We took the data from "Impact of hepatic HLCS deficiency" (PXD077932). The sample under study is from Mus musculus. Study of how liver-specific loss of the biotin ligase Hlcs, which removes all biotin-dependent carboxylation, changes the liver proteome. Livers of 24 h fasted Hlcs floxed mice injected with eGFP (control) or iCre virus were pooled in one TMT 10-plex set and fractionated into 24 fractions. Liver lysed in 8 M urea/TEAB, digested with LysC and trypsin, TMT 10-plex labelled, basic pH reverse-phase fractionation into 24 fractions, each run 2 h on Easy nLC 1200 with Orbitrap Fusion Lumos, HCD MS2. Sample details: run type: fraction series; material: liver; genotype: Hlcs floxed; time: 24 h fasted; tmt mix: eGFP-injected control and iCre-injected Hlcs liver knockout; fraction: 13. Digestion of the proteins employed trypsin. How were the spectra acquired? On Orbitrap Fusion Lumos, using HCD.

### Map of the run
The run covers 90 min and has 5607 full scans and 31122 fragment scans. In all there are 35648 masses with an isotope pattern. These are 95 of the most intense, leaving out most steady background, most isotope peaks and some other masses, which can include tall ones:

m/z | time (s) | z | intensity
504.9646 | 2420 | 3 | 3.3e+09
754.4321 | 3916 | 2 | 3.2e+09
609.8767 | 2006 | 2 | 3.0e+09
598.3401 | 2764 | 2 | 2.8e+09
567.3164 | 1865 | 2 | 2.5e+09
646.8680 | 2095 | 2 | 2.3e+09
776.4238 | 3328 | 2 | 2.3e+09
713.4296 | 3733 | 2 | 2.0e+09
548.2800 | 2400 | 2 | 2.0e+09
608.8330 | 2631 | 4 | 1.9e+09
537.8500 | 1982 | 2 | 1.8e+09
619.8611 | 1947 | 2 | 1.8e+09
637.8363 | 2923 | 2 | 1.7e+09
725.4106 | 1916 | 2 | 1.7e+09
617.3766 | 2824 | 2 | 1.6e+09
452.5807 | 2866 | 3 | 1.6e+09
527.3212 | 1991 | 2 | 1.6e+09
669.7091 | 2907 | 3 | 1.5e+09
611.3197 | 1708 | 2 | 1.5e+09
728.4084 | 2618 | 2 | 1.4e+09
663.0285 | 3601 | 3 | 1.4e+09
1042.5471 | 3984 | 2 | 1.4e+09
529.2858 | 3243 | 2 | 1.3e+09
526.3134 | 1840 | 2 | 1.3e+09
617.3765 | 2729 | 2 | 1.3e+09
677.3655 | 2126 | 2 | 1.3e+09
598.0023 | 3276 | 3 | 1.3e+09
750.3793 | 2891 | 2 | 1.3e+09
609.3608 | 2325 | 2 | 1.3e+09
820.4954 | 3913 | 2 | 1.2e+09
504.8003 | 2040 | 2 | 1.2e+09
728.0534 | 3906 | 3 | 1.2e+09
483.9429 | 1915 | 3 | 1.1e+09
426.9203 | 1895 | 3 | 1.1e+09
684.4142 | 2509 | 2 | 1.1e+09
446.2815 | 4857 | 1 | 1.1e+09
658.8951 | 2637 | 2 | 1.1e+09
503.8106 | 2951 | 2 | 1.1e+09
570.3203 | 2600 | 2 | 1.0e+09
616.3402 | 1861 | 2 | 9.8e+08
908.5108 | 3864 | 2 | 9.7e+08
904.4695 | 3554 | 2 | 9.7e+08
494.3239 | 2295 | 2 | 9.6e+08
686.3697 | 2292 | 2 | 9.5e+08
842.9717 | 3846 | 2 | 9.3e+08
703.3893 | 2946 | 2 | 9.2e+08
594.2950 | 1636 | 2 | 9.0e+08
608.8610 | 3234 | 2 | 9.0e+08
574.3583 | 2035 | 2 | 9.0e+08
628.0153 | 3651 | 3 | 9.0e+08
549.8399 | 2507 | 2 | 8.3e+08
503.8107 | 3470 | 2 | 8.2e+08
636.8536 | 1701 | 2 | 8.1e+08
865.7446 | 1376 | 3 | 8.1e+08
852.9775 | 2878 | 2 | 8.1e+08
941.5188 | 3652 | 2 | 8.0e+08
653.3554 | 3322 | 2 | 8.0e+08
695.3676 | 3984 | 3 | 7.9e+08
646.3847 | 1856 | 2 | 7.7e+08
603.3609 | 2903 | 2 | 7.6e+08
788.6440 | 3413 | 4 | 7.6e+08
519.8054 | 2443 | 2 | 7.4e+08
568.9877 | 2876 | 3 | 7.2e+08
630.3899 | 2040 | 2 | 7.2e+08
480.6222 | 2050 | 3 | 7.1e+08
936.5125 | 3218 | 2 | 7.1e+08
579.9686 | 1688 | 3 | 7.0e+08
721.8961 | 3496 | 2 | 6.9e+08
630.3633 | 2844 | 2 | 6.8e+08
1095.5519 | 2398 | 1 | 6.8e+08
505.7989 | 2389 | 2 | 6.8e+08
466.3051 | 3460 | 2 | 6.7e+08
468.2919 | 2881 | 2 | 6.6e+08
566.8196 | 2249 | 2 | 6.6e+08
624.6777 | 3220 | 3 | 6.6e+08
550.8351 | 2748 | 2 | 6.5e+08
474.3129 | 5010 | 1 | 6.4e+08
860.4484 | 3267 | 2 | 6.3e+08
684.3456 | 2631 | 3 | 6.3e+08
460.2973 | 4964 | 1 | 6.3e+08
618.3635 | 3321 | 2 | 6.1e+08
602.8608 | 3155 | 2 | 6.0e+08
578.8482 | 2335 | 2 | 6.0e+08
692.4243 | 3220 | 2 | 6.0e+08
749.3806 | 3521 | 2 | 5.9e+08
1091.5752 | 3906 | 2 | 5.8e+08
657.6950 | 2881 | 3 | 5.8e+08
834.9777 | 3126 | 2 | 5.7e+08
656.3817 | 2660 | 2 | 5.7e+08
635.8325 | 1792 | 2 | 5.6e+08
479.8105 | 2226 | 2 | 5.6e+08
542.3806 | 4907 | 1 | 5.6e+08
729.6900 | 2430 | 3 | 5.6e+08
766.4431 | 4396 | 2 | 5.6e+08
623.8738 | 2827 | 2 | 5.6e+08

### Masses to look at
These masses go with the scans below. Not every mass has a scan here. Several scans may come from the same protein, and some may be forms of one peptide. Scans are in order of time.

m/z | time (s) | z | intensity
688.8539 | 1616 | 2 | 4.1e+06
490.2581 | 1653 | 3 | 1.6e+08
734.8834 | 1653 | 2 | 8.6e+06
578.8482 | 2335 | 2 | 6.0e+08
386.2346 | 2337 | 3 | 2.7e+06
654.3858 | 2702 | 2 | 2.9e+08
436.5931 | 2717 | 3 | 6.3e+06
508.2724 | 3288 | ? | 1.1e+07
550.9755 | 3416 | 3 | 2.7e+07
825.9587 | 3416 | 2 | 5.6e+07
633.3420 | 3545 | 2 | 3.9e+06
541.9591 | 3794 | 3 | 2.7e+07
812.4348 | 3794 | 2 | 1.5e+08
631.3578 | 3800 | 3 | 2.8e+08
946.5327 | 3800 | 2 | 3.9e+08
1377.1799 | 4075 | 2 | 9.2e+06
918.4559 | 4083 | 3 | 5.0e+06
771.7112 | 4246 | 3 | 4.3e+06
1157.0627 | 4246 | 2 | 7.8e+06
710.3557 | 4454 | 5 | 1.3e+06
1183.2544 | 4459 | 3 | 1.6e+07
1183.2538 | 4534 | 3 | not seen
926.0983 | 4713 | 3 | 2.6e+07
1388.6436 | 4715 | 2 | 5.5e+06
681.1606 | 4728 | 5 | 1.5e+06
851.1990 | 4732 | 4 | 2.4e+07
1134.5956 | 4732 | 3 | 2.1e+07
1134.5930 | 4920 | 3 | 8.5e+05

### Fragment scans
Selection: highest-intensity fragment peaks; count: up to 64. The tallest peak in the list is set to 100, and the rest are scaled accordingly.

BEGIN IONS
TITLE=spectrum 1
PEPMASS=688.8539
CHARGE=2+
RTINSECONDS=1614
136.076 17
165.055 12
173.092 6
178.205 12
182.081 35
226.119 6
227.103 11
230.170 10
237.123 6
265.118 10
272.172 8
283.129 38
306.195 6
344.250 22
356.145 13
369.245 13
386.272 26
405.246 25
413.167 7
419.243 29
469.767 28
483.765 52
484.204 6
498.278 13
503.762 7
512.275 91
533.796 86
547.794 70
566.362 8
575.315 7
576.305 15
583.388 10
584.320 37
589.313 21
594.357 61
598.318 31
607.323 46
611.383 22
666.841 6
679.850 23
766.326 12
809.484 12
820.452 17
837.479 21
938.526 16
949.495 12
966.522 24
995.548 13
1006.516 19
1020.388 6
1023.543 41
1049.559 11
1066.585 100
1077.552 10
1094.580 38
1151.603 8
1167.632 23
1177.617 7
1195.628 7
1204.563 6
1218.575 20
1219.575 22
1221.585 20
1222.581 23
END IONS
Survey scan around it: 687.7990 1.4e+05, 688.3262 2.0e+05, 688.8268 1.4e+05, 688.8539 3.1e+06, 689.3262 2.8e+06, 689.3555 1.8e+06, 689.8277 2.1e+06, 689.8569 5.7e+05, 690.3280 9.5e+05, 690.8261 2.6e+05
Marked peaks: 182.081 y1 +Y, 283.129 y2 +T, 766.326 y7, 386.272 b1 +[TMT6plex]-R, 611.383 b3 +PQ, 837.479 b5 +PE, 419.243 b5(2+), 966.522 b6 +E, 483.765 b6(2+), 1023.543 b7 +G, 512.275 b7(2+), 1094.580 b8 +A, 547.794 b8(2+), 1195.628 b9 +T, 598.318 b9(2+), 265.118 y2-H2O, 594.357 b3-NH3, 820.452 b5-NH3, 949.495 b6-NH3, 1006.516 b7-NH3, 503.762 b7-NH3(2+), 1077.552 b8-NH3, 1177.617 b9-H2O, 589.313 b9-H2O(2+), 583.388 a3, 809.484 a5, 938.526 a6, 995.548 a7, 1066.585 a8, 1167.632 a9, 679.850 p-H2O(2+), 173.092 int AT, 226.119 int PQ, 227.103 int PE, 356.145 int PEE, 413.167 int PEEG, 484.204 int QPEE, 136.076 imm. Y, 230.170 cleaved tag
Interpretation: [TMT6plex]-RPQPEEGATY
Reliability: very strong, 99%
Protein: Cytosolic 10-formyltetrahydrofolate dehydrogenase (Aldh1l1, Q8R0Y6)

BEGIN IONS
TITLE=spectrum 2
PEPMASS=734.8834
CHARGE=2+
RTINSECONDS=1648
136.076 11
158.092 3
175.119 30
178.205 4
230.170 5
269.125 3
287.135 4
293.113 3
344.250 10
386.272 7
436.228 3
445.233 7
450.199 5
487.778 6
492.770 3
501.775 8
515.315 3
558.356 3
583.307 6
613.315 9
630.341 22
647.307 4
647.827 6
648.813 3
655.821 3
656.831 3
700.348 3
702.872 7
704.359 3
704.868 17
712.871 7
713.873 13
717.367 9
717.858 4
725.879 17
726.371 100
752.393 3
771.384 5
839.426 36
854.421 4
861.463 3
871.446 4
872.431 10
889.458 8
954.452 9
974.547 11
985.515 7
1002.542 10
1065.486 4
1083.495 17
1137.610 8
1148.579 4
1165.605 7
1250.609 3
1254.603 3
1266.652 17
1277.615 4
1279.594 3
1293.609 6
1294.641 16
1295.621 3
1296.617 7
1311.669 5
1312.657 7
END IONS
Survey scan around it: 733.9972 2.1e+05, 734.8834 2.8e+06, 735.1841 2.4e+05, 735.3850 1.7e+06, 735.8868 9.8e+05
Marked peaks: 175.119 y1 +R, 752.393 y6, 839.426 y7 +S, 954.452 y8 +D, 1083.495 y9 +E, 386.272 b1 +[TMT6plex]-R, 515.315 b2 +E, 630.341 b3 +D, 717.367 b4 +S, 889.458 b6 +AT, 445.233 b6(2+), 1002.542 b7 +L, 501.775 b7(2+), 1165.605 b8 +Y, 583.307 b8(2+), 1294.641 b9 +E, 647.827 b9(2+), 158.092 y1-NH3, 287.135 y2-NH3, 450.199 y3-NH3, 1065.486 y9-H2O, 613.315 b3-NH3, 700.348 b4-NH3, 771.384 b5-NH3, 871.446 b6-H2O, 872.431 b6-NH3, 436.228 b6-H2O(2+), 985.515 b7-NH3, 492.770 b7-H2O(2+), 1148.579 b8-NH3, 1277.615 b9-NH3, 861.463 a6, 974.547 a7, 1137.610 a8, 1266.652 a9, 725.879 p-H2O(2+), 726.371 p-NH3(2+), 293.113 int YE, 136.076 imm. Y, 230.170 cleaved tag
Interpretation: [TMT6plex]-REDSATLYER
Reliability: very strong, 99%
Protein: Dimethylglycine dehydrogenase, mitochondrial (Dmgdh, Q9DBT9)

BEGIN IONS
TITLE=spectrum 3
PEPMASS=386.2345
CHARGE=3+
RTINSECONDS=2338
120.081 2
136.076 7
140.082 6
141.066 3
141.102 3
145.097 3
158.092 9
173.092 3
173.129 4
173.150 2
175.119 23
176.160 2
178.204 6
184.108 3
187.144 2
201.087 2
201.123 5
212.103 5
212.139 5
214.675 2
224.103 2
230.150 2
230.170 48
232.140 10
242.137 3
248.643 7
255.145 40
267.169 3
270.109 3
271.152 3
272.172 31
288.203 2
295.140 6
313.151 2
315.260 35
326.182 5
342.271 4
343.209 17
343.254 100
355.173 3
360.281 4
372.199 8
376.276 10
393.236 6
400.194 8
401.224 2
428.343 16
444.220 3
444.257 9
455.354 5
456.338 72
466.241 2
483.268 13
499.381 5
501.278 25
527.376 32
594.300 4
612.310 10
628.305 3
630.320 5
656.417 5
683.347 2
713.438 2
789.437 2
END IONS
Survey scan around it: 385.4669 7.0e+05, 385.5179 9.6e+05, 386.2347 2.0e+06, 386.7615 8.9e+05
Marked peaks: 175.119 y1 +R, 272.172 y2 +P, 343.209 y3 +A, 444.257 y4 +T, 501.278 y5 +G, 630.320 y6 +E, 343.254 b1 +[TMT6plex]-L, 456.338 b2 +I, 527.376 b3 +A, 656.417 b4 +E, 713.438 b5 +G, 158.092 y1-NH3, 255.145 y2-NH3, 326.182 y3-NH3, 483.268 y5-H2O, 242.137 y5-H2O(2+), 612.310 y6-H2O, 683.347 y7-H2O, 315.260 a1, 428.343 a2, 499.381 a3, 145.097 int TA-CO, 173.092 int TA, 201.087 int AE, 230.170 cleaved tag
Interpretation: [TMT6plex]-LIAEGTAPR
Reliability: very strong, 99%
Protein: Cytosolic 10-formyltetrahydrofolate dehydrogenase (Aldh1l1, Q8R0Y6)

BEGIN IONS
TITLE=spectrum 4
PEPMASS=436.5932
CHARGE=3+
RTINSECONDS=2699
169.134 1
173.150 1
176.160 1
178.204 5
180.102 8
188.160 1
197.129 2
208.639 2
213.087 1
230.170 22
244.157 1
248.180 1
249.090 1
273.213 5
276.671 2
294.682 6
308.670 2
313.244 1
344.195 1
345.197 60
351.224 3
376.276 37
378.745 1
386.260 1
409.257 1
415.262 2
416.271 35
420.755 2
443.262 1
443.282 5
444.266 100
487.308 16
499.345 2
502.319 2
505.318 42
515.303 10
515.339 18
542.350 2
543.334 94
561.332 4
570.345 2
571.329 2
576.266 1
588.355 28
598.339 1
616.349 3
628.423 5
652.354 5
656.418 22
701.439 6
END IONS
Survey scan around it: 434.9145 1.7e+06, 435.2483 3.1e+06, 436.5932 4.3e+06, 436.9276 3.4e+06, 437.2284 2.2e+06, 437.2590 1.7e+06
Marked peaks: 376.276 y1 +K[TMT6plex], 505.318 y2 +E, 652.354 y3 +M[Oxidation], 345.197 b1 +[TMT6plex]-D, 444.266 b2 +V, 543.334 b3 +V, 656.418 b4 +L, 487.308 y2-H2O, 244.157 y2-H2O(2+), 588.355 y3-CH4SO, 701.439 y4-CH4SO, 416.271 a2, 515.339 a3, 628.423 a4, 415.262 p-CH4SO(3+), 230.170 cleaved tag
Interpretation: [TMT6plex]-DVVLM[Oxidation]EK[TMT6plex]
Reliability: very strong, 99%
Protein: Dimethylglycine dehydrogenase, mitochondrial (Dmgdh, Q9DBT9)

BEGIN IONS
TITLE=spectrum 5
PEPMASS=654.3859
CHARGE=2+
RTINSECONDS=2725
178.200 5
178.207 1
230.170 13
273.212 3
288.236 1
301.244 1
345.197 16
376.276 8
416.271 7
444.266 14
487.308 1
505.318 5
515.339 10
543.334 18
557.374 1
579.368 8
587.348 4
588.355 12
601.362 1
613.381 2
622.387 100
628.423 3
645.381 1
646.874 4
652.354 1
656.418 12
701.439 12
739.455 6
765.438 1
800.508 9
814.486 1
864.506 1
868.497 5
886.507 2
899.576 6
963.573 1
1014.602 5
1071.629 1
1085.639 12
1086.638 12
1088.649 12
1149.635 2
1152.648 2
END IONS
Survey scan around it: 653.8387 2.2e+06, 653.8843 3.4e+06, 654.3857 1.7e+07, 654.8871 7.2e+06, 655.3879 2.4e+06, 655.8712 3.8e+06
Same neutral mass as scan 4, in a different charge state and at about the same time. Recurring here: scan 4's b1, b2, b3, b4, y1, y2 and y3.
Marked peaks: 376.276 y1 +K[TMT6plex], 505.318 y2 +E, 652.354 y3 +M[Oxidation], 765.438 y4 +L, 864.506 y5 +V, 963.573 y6 +V, 345.197 b1 +[TMT6plex]-D, 444.266 b2 +V, 543.334 b3 +V, 656.418 b4 +L, 487.308 y2-H2O, 588.355 y3-CH4SO, 701.439 y4-CH4SO, 800.508 y5-CH4SO, 899.576 y6-CH4SO, 739.455 b5-CH4SO, 868.497 b6-CH4SO, 416.271 a2, 515.339 a3, 628.423 a4, 622.387 p-CH4SO(2+), 645.381 p-H2O(2+), 230.170 cleaved tag
Interpretation: [TMT6plex]-DVVLM[Oxidation]EK[TMT6plex]
Reliability: very strong, 99%
Protein: Dimethylglycine dehydrogenase, mitochondrial (Dmgdh, Q9DBT9)

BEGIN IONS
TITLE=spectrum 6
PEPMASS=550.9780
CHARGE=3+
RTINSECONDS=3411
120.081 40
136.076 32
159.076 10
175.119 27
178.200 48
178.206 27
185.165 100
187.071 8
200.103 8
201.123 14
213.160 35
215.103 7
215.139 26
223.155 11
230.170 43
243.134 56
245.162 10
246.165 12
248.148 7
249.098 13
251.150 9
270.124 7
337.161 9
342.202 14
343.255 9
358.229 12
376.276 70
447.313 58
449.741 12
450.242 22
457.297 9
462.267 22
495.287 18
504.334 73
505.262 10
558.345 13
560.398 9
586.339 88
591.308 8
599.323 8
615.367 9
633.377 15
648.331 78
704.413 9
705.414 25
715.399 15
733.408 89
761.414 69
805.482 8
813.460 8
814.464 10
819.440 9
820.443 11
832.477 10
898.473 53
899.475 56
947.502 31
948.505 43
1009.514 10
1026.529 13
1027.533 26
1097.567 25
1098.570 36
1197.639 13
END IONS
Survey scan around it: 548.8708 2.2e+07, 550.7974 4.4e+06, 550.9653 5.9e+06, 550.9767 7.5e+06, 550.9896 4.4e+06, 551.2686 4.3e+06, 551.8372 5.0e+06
Marked peaks: 376.276 y1 +K[TMT6plex], 447.313 y2 +A, 504.334 y3 +G, 633.377 y4 +E, 704.413 y5 +A, 819.440 y6 +D, 343.255 b1 +[TMT6plex]-I, 457.297 b3 +GG, 586.339 b4 +E, 733.408 b5 +F, 832.477 b6 +V, 947.502 b7 +D, 615.367 y4-H2O, 715.399 b5-H2O, 814.464 b6-H2O, 558.345 a4, 705.414 a5, 120.081 imm. F, 230.170 cleaved tag
Interpretation: [TMT6plex]-IGGEFVDAEGAK[TMT6plex]
Reliability: strong, 90%
Protein: Cytosolic 10-formyltetrahydrofolate dehydrogenase (Aldh1l1, Q8R0Y6)

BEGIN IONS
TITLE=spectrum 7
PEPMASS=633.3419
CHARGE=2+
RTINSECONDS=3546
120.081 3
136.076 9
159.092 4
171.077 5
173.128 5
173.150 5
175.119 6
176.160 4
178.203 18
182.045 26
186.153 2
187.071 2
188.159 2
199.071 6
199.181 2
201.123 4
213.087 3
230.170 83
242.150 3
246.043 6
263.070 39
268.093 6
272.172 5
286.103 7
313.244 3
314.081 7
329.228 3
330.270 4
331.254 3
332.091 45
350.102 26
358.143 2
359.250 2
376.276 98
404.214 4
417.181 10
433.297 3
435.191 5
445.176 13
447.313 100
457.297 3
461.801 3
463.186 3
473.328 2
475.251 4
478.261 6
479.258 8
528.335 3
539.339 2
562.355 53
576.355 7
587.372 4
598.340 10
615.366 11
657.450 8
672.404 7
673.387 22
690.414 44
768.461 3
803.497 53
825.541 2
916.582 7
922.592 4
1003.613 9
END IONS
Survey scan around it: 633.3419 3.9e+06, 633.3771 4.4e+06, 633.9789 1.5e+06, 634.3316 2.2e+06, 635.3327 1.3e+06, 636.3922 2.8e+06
Marked peaks: 376.276 y1 +K[TMT6plex], 562.355 y2 +W, 690.414 y3 +Q, 803.497 y4 +I, 916.582 y5 +I, 1003.613 y6 +S, 263.070 b2 +DM[Oxidation], 350.102 b3 +S, 463.186 b4 +I, 359.250 y1-NH3, 672.404 y3-H2O, 673.387 y3-NH3, 199.071 b2-CH4SO, 286.103 b3-CH4SO, 332.091 b3-H2O, 445.176 b4-H2O, 435.191 a4, 173.128 int SI-CO, 201.123 int SI, 242.150 int IQ, 159.092 imm. W, 230.170 cleaved tag
Interpretation: DM[Oxidation]SIIQWK[TMT6plex]
Reliability: very strong, 99%
Protein: Echinoderm microtubule-associated protein-like 4 (Eml4, Q3UMY5)

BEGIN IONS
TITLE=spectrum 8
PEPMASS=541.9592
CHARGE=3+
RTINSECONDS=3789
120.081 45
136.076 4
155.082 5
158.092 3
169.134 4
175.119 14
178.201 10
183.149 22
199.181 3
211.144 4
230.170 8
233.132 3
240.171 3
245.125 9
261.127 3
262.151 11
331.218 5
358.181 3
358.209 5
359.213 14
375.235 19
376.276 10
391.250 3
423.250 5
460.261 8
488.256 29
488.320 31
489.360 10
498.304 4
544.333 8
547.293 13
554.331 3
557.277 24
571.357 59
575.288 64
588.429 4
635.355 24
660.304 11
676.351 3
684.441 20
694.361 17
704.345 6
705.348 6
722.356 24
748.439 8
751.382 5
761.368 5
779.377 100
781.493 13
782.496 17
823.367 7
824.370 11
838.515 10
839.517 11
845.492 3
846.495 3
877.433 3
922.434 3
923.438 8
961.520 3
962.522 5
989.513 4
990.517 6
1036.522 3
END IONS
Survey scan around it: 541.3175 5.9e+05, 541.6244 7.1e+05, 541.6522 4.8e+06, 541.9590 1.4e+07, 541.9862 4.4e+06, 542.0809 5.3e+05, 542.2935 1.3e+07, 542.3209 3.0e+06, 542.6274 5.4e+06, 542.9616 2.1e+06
Marked peaks: 175.119 y1 +R, 262.151 y2 +S, 375.235 y3 +I, 488.320 y4 +I, 635.355 y5 +M[Oxidation], 748.439 y6 +I, 845.492 y7 +P, 423.250 y7(2+), 359.213 b1 +[TMT6plex]-E, 488.256 b2 +E, 575.288 b3 +S, 722.356 b4 +F, 779.377 b5 +G, 989.513 b7 +PI, 158.092 y1-NH3, 245.125 y2-NH3, 358.209 y3-NH3, 571.357 y5-CH4SO, 684.441 y6-CH4SO, 781.493 y7-CH4SO, 391.250 y7-CH4SO(2+), 838.515 y8-CH4SO, 557.277 b3-H2O, 704.345 b4-H2O, 761.368 b5-H2O, 331.218 a1, 460.261 a2, 547.293 a3, 694.361 a4, 751.382 a5, 961.520 a7, 155.082 int GP, 183.149 int PI-CO, 211.144 int PI, 233.132 int IM[Oxidation]-CO, 261.127 int IM[Oxidation], 358.181 int PIM[Oxidation], 120.081 imm. F, 230.170 cleaved tag
Interpretation: [TMT6plex]-EESFGPIM[Oxidation]IISR
Reliability: very strong, 99%
Protein: Cytosolic 10-formyltetrahydrofolate dehydrogenase (Aldh1l1, Q8R0Y6)
Apparently also in the isolation window: [TMT6plex]-EEGDYVLVLK[TMT6plex], 3+, precursor 541.65. Ions: 376.276 y1, 489.360 y2, 588.429 y3, 660.304 b4, 823.367 b5, 922.434 b6

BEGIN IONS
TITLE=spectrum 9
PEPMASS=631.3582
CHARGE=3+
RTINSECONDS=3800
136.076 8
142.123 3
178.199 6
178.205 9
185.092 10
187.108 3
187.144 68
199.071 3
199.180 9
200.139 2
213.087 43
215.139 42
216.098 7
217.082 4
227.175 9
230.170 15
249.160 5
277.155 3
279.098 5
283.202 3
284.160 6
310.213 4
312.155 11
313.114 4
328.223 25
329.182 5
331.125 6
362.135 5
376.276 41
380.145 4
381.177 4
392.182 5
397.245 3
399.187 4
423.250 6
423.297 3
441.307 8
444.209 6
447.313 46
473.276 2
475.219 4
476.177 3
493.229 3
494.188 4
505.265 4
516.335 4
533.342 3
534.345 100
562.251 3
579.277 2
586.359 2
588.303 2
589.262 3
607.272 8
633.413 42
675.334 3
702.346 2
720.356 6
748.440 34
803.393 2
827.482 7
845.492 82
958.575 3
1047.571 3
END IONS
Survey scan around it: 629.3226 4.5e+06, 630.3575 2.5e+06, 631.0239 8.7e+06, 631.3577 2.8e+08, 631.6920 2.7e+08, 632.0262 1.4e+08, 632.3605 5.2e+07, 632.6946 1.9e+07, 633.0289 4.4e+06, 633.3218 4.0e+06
Marked peaks: 376.276 y1 +K[TMT6plex], 447.313 y2 +A, 534.345 y3 +S, 633.413 y4 +V, 748.440 y5 +D, 845.492 y6 +P, 423.250 y6(2+), 958.575 y7 +L, 215.139 b2 +TI, 328.223 b3 +I, 441.307 b4 +L, 1047.571 b9, 516.335 y3-H2O, 827.482 y6-H2O, 310.213 b3-H2O, 423.297 b4-H2O, 586.359 b5-H2O, 187.144 a2, 185.092 int PD-CO, 187.108 int VS, 199.071 int DT-H2O, 199.180 int II-CO, 213.087 int PD, 216.098 int TN, 217.082 int DT, 227.175 int II, 249.160 int LY-CO, 277.155 int LY, 279.098 int YD, 312.155 int PDV, 313.114 int DTN-H2O, 329.182 int TNL, 331.125 int DTN, 362.135 int YDT-H2O, 380.145 int YDT, 392.182 int LYD, 399.187 int PDVS, 444.209 int DTNL, 493.229 int LYDT, 494.188 int YDTN, 505.265 int ILYD, 136.076 imm. Y, 230.170 cleaved tag
Interpretation: TIILYDTNLPDVSAK[TMT6plex]
Reliability: very strong, 99%
Protein: Ketohexokinase (Khk, P97328)

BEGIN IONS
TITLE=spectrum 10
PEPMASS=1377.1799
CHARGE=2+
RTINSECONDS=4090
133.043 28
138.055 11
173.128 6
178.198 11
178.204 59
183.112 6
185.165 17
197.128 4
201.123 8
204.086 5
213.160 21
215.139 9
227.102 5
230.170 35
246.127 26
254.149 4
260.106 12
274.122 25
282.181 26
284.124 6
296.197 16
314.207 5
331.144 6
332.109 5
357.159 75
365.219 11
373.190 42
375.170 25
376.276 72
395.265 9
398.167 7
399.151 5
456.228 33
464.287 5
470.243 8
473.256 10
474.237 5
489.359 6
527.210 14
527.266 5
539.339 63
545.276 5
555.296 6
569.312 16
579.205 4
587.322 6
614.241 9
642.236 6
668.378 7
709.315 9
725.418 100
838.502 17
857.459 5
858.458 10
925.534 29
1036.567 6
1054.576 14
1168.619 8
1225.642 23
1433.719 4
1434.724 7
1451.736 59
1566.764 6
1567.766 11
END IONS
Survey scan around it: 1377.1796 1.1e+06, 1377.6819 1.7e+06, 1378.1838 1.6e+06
Marked peaks: 376.276 y1 +K[TMT6plex], 539.339 y2 +Y, 725.418 y3 +W, 838.502 y4 +I, 925.534 y5 +S, 1054.576 y6 +E, 1168.619 y7 +N, 1225.642 y8 +G, 1451.736 y10 +PE, 1566.764 y11 +D, 213.160 b2 +LV, 373.190 b3 +C[Carbamidomethyl], 587.322 b5 +LT, 1036.567 y6-H2O, 1433.719 y10-H2O, 569.312 b5-H2O, 668.378 b6-H2O, 185.165 a2, 173.128 int TV-CO, 183.112 int TV-H2O, 197.128 int LT-H2O, 201.123 int TV, 215.139 int LT, 227.102 int PE, 246.127 int C[Carbamidomethyl]L-CO, 260.106 int VC[Carbamidomethyl], 274.122 int C[Carbamidomethyl]L, 284.124 int PEG, 296.197 int LTV-H2O, 314.207 int LTV, 332.109 int TDD, 357.159 int C[Carbamidomethyl]LT-H2O, 375.170 int C[Carbamidomethyl]LT, 398.167 int PEGN, 399.151 int DPEG, 474.237 int VC[Carbamidomethyl]LT, 527.210 int PEGNE, 614.241 int PEGNES, 133.043 imm. C(cam), 230.170 cleaved tag, 1567.766 y11 13C
Interpretation: LVC[Carbamidomethyl]LTVATDDVDPEGNESIWYK[TMT6plex]
Reliability: very strong, 98%
Protein: Dimethylglycine dehydrogenase, mitochondrial (Dmgdh, Q9DBT9)

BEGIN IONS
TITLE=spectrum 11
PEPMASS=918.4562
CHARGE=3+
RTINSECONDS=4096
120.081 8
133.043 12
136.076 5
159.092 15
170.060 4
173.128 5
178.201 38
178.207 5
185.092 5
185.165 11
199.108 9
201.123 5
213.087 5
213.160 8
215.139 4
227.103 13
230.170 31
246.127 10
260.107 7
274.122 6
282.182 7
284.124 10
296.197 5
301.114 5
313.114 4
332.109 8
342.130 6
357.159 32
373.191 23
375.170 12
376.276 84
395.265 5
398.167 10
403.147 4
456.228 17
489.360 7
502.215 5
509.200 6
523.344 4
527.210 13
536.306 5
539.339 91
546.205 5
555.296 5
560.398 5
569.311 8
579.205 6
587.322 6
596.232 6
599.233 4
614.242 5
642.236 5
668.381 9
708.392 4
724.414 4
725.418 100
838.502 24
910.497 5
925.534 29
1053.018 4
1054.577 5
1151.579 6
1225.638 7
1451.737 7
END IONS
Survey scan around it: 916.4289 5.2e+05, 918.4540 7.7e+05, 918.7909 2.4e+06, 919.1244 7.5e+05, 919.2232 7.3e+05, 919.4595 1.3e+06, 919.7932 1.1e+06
Same neutral mass as scan 10, in a different charge state and at about the same time. Shared peaks include that scan's y1, y2, y3, y4, y5, y6, y8 and y10.
Marked peaks: 376.276 y1 +K[TMT6plex], 539.339 y2 +Y, 725.418 y3 +W, 838.502 y4 +I, 925.534 y5 +S, 1054.577 y6 +E, 1225.638 y8 +GN, 1451.737 y10 +PE, 213.160 b2 +LV, 373.191 b3 +C[Carbamidomethyl], 587.322 b5 +LT, 708.392 y3-NH3, 569.311 b5-H2O, 668.381 b6-H2O, 185.165 a2, 173.128 int TV-CO, 185.092 int DP-CO, 199.108 int PE-CO, 201.123 int TV, 213.087 int DP, 215.139 int LT, 227.103 int PE, 246.127 int C[Carbamidomethyl]L-CO, 260.107 int VC[Carbamidomethyl], 274.122 int C[Carbamidomethyl]L, 284.124 int PEG, 301.114 int EGN, 332.109 int TDD, 342.130 int DPE, 357.159 int C[Carbamidomethyl]LT-H2O, 375.170 int C[Carbamidomethyl]LT, 398.167 int PEGN, 403.147 int ATDD, 527.210 int PEGNE, 614.242 int PEGNES, 133.043 imm. C(cam), 136.076 imm. Y, 159.092 imm. W, 230.170 cleaved tag
Interpretation: LVC[Carbamidomethyl]LTVATDDVDPEGNESIWYK[TMT6plex]
Reliability: very strong, 99%
Protein: Dimethylglycine dehydrogenase, mitochondrial (Dmgdh, Q9DBT9)

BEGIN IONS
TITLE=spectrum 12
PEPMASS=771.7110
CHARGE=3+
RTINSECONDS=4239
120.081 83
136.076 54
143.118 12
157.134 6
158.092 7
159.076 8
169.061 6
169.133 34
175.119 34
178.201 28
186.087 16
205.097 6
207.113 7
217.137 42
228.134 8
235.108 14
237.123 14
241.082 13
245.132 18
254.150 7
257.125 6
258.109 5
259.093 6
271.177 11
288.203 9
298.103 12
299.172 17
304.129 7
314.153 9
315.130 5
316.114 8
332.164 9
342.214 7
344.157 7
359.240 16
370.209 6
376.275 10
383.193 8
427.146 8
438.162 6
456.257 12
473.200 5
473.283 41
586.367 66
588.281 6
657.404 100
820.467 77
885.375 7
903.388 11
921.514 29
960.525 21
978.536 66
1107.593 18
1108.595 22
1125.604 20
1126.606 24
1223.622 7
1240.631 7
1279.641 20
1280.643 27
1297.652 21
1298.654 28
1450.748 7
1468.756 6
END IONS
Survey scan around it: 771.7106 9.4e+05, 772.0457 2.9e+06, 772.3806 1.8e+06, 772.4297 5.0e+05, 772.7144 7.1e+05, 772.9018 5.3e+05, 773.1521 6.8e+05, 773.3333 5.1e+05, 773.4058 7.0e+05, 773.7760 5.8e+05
Marked peaks: 175.119 y1 +R, 288.203 y2 +L, 359.240 y3 +A, 473.283 y4 +N, 586.367 y5 +L, 657.404 y6 +A, 820.467 y7 +Y, 921.514 y8 +T, 978.536 y9 +G, 1125.604 y10 +F, 1240.631 y11 +D, 1297.652 y12 +G, 245.132 b2 +IM, 332.164 b3 +S, 588.281 b6 +AGQ, 903.388 b9 +EEG, 158.092 y1-NH3, 271.177 y2-NH3, 342.214 y3-NH3, 456.257 y4-NH3, 960.525 y9-H2O, 1107.593 y10-H2O, 1279.641 y12-H2O, 314.153 b3-H2O, 885.375 b9-H2O, 217.137 a2, 159.076 int SA, 186.087 int GQ, 205.097 int FG, 207.113 int YA-CO, 228.134 int LN, 235.108 int YA, 241.082 int EE-H2O, 257.125 int AGQ, 258.109 int QE, 259.093 int EE, 298.103 int EEG-H2O, 299.172 int ALN, 315.130 int GQE, 316.114 int EEG, 344.157 int SAGQ, 370.209 int ALNA, 120.081 imm. F, 136.076 imm. Y, 1108.595 y10-H2O 13C, 1126.606 y10 13C, 1280.643 y12-H2O 13C, 1298.654 y12 13C
Interpretation: IMSAGQEEGIGDFGTYALNALR
Reliability: very strong, 99%
Protein: Dimethylglycine dehydrogenase, mitochondrial (Dmgdh, Q9DBT9)

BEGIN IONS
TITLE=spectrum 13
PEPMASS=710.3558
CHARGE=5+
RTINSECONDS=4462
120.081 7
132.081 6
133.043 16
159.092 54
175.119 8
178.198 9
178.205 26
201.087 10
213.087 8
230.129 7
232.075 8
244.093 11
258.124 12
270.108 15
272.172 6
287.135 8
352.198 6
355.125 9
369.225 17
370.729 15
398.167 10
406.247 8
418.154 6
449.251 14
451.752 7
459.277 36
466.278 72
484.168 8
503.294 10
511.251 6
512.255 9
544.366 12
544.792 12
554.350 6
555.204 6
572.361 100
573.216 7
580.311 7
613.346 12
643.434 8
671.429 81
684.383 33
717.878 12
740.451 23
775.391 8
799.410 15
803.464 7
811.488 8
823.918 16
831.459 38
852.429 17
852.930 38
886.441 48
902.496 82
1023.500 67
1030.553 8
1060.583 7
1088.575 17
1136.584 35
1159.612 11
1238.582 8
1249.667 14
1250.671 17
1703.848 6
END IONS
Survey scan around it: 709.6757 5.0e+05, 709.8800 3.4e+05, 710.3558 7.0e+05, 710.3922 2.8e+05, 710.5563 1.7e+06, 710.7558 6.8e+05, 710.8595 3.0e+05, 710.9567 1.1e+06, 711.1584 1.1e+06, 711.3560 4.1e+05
Marked peaks: 175.119 y1 +R, 272.172 y2 +P, 369.225 y3 +P, 466.278 y4 +P, 613.346 y5 +F, 684.383 y6 +A, 799.410 y7 +D, 886.441 y8 +S, 1023.500 y9 +H, 512.255 y9(2+), 1136.584 y10 +L, 1249.667 y11 +L, 717.878 y13(2+) +GQ, 775.391 y14(2+) +D, 823.918 y15(2+) +P, 1703.848 y16 +G, 852.429 y16(2+), 459.277 b3 +[TMT6plex]-GAT, 572.361 b4 +L, 671.429 b5 +V, 831.459 b6 +C[Carbamidomethyl], 902.496 b7 +A, 1088.575 b8 +W, 1159.612 b9 +A, 352.198 y3-NH3, 449.251 y4-NH3, 554.350 b4-H2O, 544.366 a4, 643.434 a5, 803.464 a6, 1060.583 a8, 201.087 int AE, 213.087 int PD, 230.129 int AW-CO, 232.075 int C[Carbamidomethyl]A, 244.093 int GAD, 258.124 int AW, 270.108 int GPD, 398.167 int PDGQ, 418.154 int C[Carbamidomethyl]AW, 511.251 int PDGQL, 120.081 imm. F, 133.043 imm. C(cam), 159.092 imm. W, 1250.671 y11 13C
Interpretation: [TMT6plex]-GATLVC[Carbamidomethyl]AWAEEGADALGPDGQLLHSDAFPPPR
Reliability: very strong, 99%
Protein: Ketohexokinase (Khk, P97328)

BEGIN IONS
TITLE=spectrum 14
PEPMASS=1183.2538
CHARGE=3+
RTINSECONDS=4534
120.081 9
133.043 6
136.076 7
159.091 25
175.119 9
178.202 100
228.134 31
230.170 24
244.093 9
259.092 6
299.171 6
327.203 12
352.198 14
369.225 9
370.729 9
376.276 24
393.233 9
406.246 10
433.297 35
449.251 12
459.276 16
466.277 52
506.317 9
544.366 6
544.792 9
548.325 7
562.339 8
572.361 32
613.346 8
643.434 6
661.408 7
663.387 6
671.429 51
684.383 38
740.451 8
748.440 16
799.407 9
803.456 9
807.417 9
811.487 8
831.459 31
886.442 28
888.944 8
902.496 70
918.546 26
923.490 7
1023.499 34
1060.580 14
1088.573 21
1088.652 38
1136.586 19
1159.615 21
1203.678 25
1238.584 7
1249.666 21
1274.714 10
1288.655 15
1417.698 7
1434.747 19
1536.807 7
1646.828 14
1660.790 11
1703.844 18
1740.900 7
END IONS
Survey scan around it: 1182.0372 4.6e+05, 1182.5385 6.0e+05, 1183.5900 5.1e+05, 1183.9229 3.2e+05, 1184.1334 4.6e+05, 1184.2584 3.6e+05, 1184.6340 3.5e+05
Same neutral mass as scan 13, in a different charge state. Recurring here: scan 13's y5, y6, y7, y8, y9, y10, y11 and y16.
Marked peaks: 175.119 y1 +R, 369.225 y3 +PP, 466.277 y4 +P, 613.346 y5 +F, 684.383 y6 +A, 799.407 y7 +D, 886.442 y8 +S, 1023.499 y9 +H, 1136.586 y10 +L, 1249.666 y11 +L, 1434.747 y13 +GQ, 1646.828 y15 +PD, 1703.844 y16 +G, 459.276 b3 +[TMT6plex]-GAT, 572.361 b4 +L, 671.429 b5 +V, 831.459 b6 +C[Carbamidomethyl], 902.496 b7 +A, 1088.573 b8 +W, 1159.615 b9 +A, 1288.655 b10 +E, 1417.698 b11 +E, 1660.790 b14 +GAD, 352.198 y3-NH3, 449.251 y4-NH3, 544.366 a4, 643.434 a5, 1060.580 a8, 244.093 int GAD, 259.092 int EE, 299.171 int GQL, 120.081 imm. F, 133.043 imm. C(cam), 159.091 imm. W, 230.170 cleaved tag
Interpretation: [TMT6plex]-GATLVC[Carbamidomethyl]AWAEEGADALGPDGQLLHSDAFPPPR
Reliability: very strong, 99%
Protein: Ketohexokinase (Khk, P97328)

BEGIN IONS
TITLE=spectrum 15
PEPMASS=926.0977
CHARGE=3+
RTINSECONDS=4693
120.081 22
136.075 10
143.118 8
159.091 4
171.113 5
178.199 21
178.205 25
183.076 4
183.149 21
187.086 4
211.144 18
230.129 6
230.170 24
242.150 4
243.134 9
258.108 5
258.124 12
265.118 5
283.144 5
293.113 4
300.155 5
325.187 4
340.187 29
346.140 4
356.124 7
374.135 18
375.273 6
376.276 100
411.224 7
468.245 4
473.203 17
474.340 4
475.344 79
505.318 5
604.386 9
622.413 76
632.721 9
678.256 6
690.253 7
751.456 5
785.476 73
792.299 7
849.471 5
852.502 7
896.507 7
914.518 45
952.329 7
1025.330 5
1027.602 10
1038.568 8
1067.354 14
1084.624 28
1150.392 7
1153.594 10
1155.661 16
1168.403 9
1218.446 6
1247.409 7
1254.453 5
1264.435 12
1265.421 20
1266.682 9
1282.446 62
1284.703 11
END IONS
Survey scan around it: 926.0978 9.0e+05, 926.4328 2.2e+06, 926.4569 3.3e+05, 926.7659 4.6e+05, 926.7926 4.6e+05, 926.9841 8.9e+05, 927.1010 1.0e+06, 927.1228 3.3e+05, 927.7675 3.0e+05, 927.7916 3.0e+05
Marked peaks: 376.276 y1 +K[TMT6plex], 475.344 y2 +V, 622.413 y3 +F, 785.476 y4 +Y, 914.518 y5 +E, 1027.602 y6 +L, 1084.624 y7 +G, 1155.661 y8 +A, 1284.703 y9 +E, 258.124 b2 +AW, 678.256 b6, 792.299 b7 +N, 952.329 b8 +C[Carbamidomethyl], 1067.354 b9 +D, 1168.403 b10 +T, 1282.446 b11 +N, 896.507 y5-H2O, 1266.682 y9-H2O, 1150.392 b10-H2O, 1218.446 b11-CH4SO, 1264.435 b11-H2O, 1265.421 b11-NH3, 230.129 a2, 1254.453 a11, 143.118 int GL-CO, 171.113 int GL, 183.149 int PL-CO, 211.144 int PL, 242.150 int AGL, 243.134 int LE, 258.108 int EAG, 265.118 int EY-CO, 293.113 int EY, 300.155 int GLE, 325.187 int NPL, 340.187 int PLE, 411.224 int PLEA, 468.245 int PLEAG, 120.081 imm. F, 136.075 imm. Y, 159.091 imm. W, 230.170 cleaved tag
Interpretation: AWGSEM[Oxidation]NC[Carbamidomethyl]DTNPLEAGLEYFVK[TMT6plex]
Reliability: very strong, 99%
Protein: Dimethylglycine dehydrogenase, mitochondrial (Dmgdh, Q9DBT9)

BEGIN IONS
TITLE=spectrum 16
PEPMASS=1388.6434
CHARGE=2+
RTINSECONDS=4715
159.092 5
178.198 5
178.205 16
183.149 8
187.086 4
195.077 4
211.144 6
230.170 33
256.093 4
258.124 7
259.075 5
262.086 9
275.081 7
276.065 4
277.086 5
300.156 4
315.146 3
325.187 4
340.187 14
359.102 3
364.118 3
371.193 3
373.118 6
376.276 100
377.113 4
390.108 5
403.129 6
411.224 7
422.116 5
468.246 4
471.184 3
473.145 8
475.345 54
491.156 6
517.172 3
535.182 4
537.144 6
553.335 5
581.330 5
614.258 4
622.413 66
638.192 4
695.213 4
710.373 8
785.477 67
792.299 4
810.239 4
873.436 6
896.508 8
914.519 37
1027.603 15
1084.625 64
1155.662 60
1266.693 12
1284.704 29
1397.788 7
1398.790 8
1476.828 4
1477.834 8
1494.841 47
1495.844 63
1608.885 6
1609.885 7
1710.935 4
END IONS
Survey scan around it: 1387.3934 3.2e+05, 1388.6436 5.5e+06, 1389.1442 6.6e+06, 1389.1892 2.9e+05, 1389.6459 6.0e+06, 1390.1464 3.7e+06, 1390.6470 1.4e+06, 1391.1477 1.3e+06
Same neutral mass as scan 15, at another charge and at about the same time. Recurring here: scan 15's y2, y3, y4, y5, y6, y7, y8 and y9.
Marked peaks: 376.276 y1 +K[TMT6plex], 475.345 y2 +V, 622.413 y3 +F, 785.477 y4 +Y, 914.519 y5 +E, 1027.603 y6 +L, 1084.625 y7 +G, 1155.662 y8 +A, 1284.704 y9 +E, 1397.788 y10 +L, 1494.841 y11 +P, 1608.885 y12 +N, 258.124 b2 +AW, 315.146 b3 +G, 792.299 b7, 896.508 y5-H2O, 1266.693 y9-H2O, 1476.828 y11-H2O, 614.258 b6-CH4SO, 183.149 int PL-CO, 211.144 int PL, 259.075 int EM[Oxidation]-H2O, 262.086 int M[Oxidation]N, 275.081 int NC[Carbamidomethyl], 276.065 int C[Carbamidomethyl]D, 277.086 int EM[Oxidation], 300.156 int GLE, 325.187 int NPL, 340.187 int PLE, 359.102 int C[Carbamidomethyl]DT-H2O, 364.118 int SEM[Oxidation], 371.193 int LEAG, 377.113 int C[Carbamidomethyl]DT, 390.108 int NC[Carbamidomethyl]D, 411.224 int PLEA, 422.116 int M[Oxidation]NC[Carbamidomethyl], 468.246 int PLEAG, 491.156 int NC[Carbamidomethyl]DT, 537.144 int M[Oxidation]NC[Carbamidomethyl]D, 581.330 int PLEAGL, 159.092 imm. W, 230.170 cleaved tag, 1398.790 y10 13C, 1495.844 y11 13C, 1609.885 y12 13C
Interpretation: AWGSEM[Oxidation]NC[Carbamidomethyl]DTNPLEAGLEYFVK[TMT6plex]
Reliability: very strong, 99%
Protein: Dimethylglycine dehydrogenase, mitochondrial (Dmgdh, Q9DBT9)

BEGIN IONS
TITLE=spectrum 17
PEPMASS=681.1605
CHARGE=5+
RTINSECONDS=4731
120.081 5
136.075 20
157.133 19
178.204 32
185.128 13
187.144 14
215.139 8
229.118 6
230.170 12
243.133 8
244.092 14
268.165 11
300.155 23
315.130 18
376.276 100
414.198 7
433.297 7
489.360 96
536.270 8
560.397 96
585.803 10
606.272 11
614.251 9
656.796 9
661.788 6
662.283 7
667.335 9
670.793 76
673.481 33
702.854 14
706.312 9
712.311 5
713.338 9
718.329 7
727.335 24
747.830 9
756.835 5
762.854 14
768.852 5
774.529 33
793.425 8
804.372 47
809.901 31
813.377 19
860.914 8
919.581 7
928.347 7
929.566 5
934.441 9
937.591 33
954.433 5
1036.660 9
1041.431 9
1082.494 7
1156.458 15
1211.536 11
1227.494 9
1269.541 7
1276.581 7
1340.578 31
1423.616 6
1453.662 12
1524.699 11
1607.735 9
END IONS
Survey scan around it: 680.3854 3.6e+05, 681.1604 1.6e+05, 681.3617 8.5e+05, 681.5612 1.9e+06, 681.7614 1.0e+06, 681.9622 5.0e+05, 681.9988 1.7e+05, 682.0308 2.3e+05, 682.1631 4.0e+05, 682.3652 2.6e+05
Marked peaks: 376.276 y1 +K[TMT6plex], 489.360 y2 +L, 560.397 y3 +A, 673.481 y4 +L, 774.529 y5 +T, 937.591 y6 +Y, 1036.660 y7 +V, 185.128 b2 +LA, 300.155 b3 +D, 954.433 b8, 1082.494 b9 +Q, 1211.536 b10 +E, 606.272 b10(2+), 1340.578 b11 +E, 670.793 b11(2+), 1453.662 b12 +L, 727.335 b12(2+), 1524.699 b13 +A, 762.854 b13(2+), 813.377 b14(2+) +T, 934.441 b16(2+) +IE, 919.581 y6-H2O, 1276.581 b11-CH4SO, 661.788 b11-H2O(2+), 662.283 b11-NH3(2+), 718.329 b12-H2O(2+), 1607.735 b14-H2O, 804.372 b14-H2O(2+), 860.914 b15-H2O(2+), 157.133 a2, 187.144 int TI-CO, 215.139 int TI, 229.118 int DL, 243.133 int EL, 244.092 int DAG, 315.130 int DAGA, 136.075 imm. Y, 230.170 cleaved tag
Interpretation: LADLM[Oxidation]EQHQEELATIEALDAGAVYTLALK[TMT6plex]
Reliability: strong, 95%
Protein: Cytosolic 10-formyltetrahydrofolate dehydrogenase (Aldh1l1, Q8R0Y6)

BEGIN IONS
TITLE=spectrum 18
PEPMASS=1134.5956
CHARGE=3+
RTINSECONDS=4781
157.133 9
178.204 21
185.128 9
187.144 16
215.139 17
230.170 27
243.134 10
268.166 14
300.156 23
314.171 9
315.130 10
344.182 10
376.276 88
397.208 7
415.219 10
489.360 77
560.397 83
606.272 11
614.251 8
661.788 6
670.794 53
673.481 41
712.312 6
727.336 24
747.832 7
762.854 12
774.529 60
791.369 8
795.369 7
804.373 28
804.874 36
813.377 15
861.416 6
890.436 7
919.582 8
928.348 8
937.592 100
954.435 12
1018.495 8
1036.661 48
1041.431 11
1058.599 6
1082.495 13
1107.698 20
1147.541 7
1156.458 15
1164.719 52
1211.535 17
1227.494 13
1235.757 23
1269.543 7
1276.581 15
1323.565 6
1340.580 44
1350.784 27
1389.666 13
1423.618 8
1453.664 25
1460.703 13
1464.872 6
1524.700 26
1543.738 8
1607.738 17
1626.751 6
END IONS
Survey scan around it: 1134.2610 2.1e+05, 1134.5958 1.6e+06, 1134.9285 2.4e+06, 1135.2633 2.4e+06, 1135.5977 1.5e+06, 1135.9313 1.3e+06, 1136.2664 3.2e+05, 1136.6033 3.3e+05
The same neutral mass as scan 17, in a different charge state. The peaks in common include that scan's b14(2+), y1, y2, y3, y4, y5, y6 and y7.
Marked peaks: 376.276 y1 +K[TMT6plex], 489.360 y2 +L, 560.397 y3 +A, 673.481 y4 +L, 774.529 y5 +T, 937.592 y6 +Y, 1036.661 y7 +V, 1107.698 y8 +A, 1164.719 y9 +G, 1235.757 y10 +A, 1350.784 y11 +D, 185.128 b2 +LA, 300.156 b3 +D, 954.435 b8, 1082.495 b9 +Q, 1211.535 b10 +E, 606.272 b10(2+), 1340.580 b11 +E, 670.794 b11(2+), 1453.664 b12 +L, 727.336 b12(2+), 1524.700 b13 +A, 762.854 b13(2+), 813.377 b14(2+) +T, 919.582 y6-H2O, 890.436 b8-CH4SO, 1018.495 b9-CH4SO, 1147.541 b10-CH4SO, 1276.581 b11-CH4SO, 1323.565 b11-NH3, 661.788 b11-H2O(2+), 1389.666 b12-CH4SO, 1460.703 b13-CH4SO, 1607.738 b14-H2O, 804.373 b14-H2O(2+), 157.133 a2, 187.144 int TI-CO, 215.139 int TI, 243.134 int EL, 314.171 int ELA, 315.130 int DAGA, 344.182 int TIE, 415.219 int ELAT, 230.170 cleaved tag, 804.874 b14-H2O(2+) 13C
Interpretation: LADLM[Oxidation]EQHQEELATIEALDAGAVYTLALK[TMT6plex]
Reliability: very strong, 98%
Protein: Cytosolic 10-formyltetrahydrofolate dehydrogenase (Aldh1l1, Q8R0Y6)

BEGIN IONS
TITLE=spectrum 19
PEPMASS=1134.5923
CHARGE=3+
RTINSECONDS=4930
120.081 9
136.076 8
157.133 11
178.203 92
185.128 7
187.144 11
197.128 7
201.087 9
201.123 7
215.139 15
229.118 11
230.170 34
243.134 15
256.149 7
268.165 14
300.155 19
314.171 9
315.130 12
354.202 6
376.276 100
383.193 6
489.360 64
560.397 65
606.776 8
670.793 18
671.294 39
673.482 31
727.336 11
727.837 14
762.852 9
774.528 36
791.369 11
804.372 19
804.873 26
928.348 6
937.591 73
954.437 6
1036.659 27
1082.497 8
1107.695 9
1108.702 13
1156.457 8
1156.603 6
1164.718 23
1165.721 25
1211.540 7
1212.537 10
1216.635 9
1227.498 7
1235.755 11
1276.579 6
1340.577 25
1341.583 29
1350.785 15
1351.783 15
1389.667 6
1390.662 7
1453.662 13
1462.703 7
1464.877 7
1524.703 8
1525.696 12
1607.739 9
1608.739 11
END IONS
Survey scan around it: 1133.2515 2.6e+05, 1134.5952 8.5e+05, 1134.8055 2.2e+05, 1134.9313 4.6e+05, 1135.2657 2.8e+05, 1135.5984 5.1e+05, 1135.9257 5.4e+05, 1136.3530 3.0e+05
The same precursor as scan 18, but 2 min later. The peaks in common include scan 18's y4, y5, y6, y7, y8, y9, y10 and y11.
Marked peaks: 376.276 y1 +K[TMT6plex], 489.360 y2 +L, 560.397 y3 +A, 673.482 y4 +L, 774.528 y5 +T, 937.591 y6 +Y, 1036.659 y7 +V, 1107.695 y8 +A, 1164.718 y9 +G, 1235.755 y10 +A, 1350.785 y11 +D, 185.128 b2 +LA, 300.155 b3 +D, 954.437 b8, 1082.497 b9 +Q, 1211.540 b10 +E, 1340.577 b11 +E, 670.793 b11(2+), 1453.662 b12 +L, 727.336 b12(2+), 1524.703 b13 +A, 762.852 b13(2+), 1276.579 b11-CH4SO, 1389.667 b12-CH4SO, 1607.739 b14-H2O, 804.372 b14-H2O(2+), 157.133 a2, 187.144 int TI-CO, 197.128 int TI-H2O, 201.087 int EA, 201.123 int DL-CO, 215.139 int TI, 229.118 int DL, 243.134 int EL, 314.171 int ELA, 315.130 int DAGA, 136.076 imm. Y, 230.170 cleaved tag, 727.837 b12(2+) 13C, 804.873 b14-H2O(2+) 13C, 1108.702 y8 13C, 1165.721 y9 13C, 1212.537 b10 13C, 1341.583 b11 13C, 1351.783 y11 13C, 1390.662 b12-CH4SO 13C, 1525.696 b13 13C, 1608.739 b14-H2O 13C
Interpretation: LADLM[Oxidation]EQHQEELATIEALDAGAVYTLALK[TMT6plex]
Reliability: very strong, 98%
Protein: Cytosolic 10-formyltetrahydrofolate dehydrogenase (Aldh1l1, Q8R0Y6)

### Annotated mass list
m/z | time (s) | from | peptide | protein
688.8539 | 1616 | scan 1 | [TMT6plex]-RPQPEEGATY | Aldh1l1
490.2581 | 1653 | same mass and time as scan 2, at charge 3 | [TMT6plex]-REDSATLYER | Dmgdh
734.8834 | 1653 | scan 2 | [TMT6plex]-REDSATLYER | Dmgdh
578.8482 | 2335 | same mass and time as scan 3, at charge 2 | [TMT6plex]-LIAEGTAPR | Aldh1l1
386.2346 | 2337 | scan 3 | [TMT6plex]-LIAEGTAPR | Aldh1l1
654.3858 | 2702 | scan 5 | [TMT6plex]-DVVLM[Oxidation]EK[TMT6plex] | Dmgdh
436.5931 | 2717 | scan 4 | [TMT6plex]-DVVLM[Oxidation]EK[TMT6plex] | Dmgdh
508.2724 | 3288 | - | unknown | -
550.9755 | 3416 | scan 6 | [TMT6plex]-IGGEFVDAEGAK[TMT6plex] | Aldh1l1
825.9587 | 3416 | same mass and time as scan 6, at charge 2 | [TMT6plex]-IGGEFVDAEGAK[TMT6plex] | Aldh1l1
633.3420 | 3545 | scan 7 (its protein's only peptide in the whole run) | DM[Oxidation]SIIQWK[TMT6plex] | Eml4 (rests on one peptide)
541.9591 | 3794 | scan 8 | [TMT6plex]-EESFGPIM[Oxidation]IISR | Aldh1l1
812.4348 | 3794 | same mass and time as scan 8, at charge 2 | [TMT6plex]-EESFGPIM[Oxidation]IISR | Aldh1l1
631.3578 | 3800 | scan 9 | TIILYDTNLPDVSAK[TMT6plex] | Khk
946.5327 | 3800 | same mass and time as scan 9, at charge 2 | TIILYDTNLPDVSAK[TMT6plex] | Khk
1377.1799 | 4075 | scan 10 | LVC[Carbamidomethyl]LTVATDDVDPEGNESIWYK[TMT6plex] | Dmgdh
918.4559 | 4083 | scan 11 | LVC[Carbamidomethyl]LTVATDDVDPEGNESIWYK[TMT6plex] | Dmgdh
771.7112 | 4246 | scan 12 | IMSAGQEEGIGDFGTYALNALR | Dmgdh
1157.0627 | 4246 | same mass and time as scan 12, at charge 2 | IMSAGQEEGIGDFGTYALNALR | Dmgdh
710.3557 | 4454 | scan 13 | [TMT6plex]-GATLVC[Carbamidomethyl]AWAEEGADALGPDGQLLHSDAFPPPR | Khk
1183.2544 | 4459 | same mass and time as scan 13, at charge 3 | [TMT6plex]-GATLVC[Carbamidomethyl]AWAEEGADALGPDGQLLHSDAFPPPR | Khk
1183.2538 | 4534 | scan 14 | [TMT6plex]-GATLVC[Carbamidomethyl]AWAEEGADALGPDGQLLHSDAFPPPR | Khk
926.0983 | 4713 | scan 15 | AWGSEM[Oxidation]NC[Carbamidomethyl]DTNPLEAGLEYFVK[TMT6plex] | Dmgdh
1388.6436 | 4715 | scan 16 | AWGSEM[Oxidation]NC[Carbamidomethyl]DTNPLEAGLEYFVK[TMT6plex] | Dmgdh
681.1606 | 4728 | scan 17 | LADLM[Oxidation]EQHQEELATIEALDAGAVYTLALK[TMT6plex] | Aldh1l1
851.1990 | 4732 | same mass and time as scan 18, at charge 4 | LADLM[Oxidation]EQHQEELATIEALDAGAVYTLALK[TMT6plex] | Aldh1l1
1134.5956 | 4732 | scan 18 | LADLM[Oxidation]EQHQEELATIEALDAGAVYTLALK[TMT6plex] | Aldh1l1
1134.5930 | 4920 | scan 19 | LADLM[Oxidation]EQHQEELATIEALDAGAVYTLALK[TMT6plex] | Aldh1l1

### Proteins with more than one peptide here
- Scans 1, 3, 6, 8, 17, 18 and 19: 5 peptides of Cytosolic 10-formyltetrahydrofolate dehydrogenase (Aldh1l1, Q8R0Y6). These scans cover residues 182-200, 426-437, 492-520 and 803-814 of its 902 residues.
- Scans 2, 4, 5, 10, 11, 12, 15 and 16: 5 peptides of Dimethylglycine dehydrogenase, mitochondrial (Dmgdh, Q9DBT9). These scans cover residues 68-74, 681-712, 719-740 and 765-786 of its 869 residues.
- Scans 9, 13 and 14: 2 peptides of Ketohexokinase (Khk, P97328). These scans cover residues 109-123 and 218-249 of its 298 residues.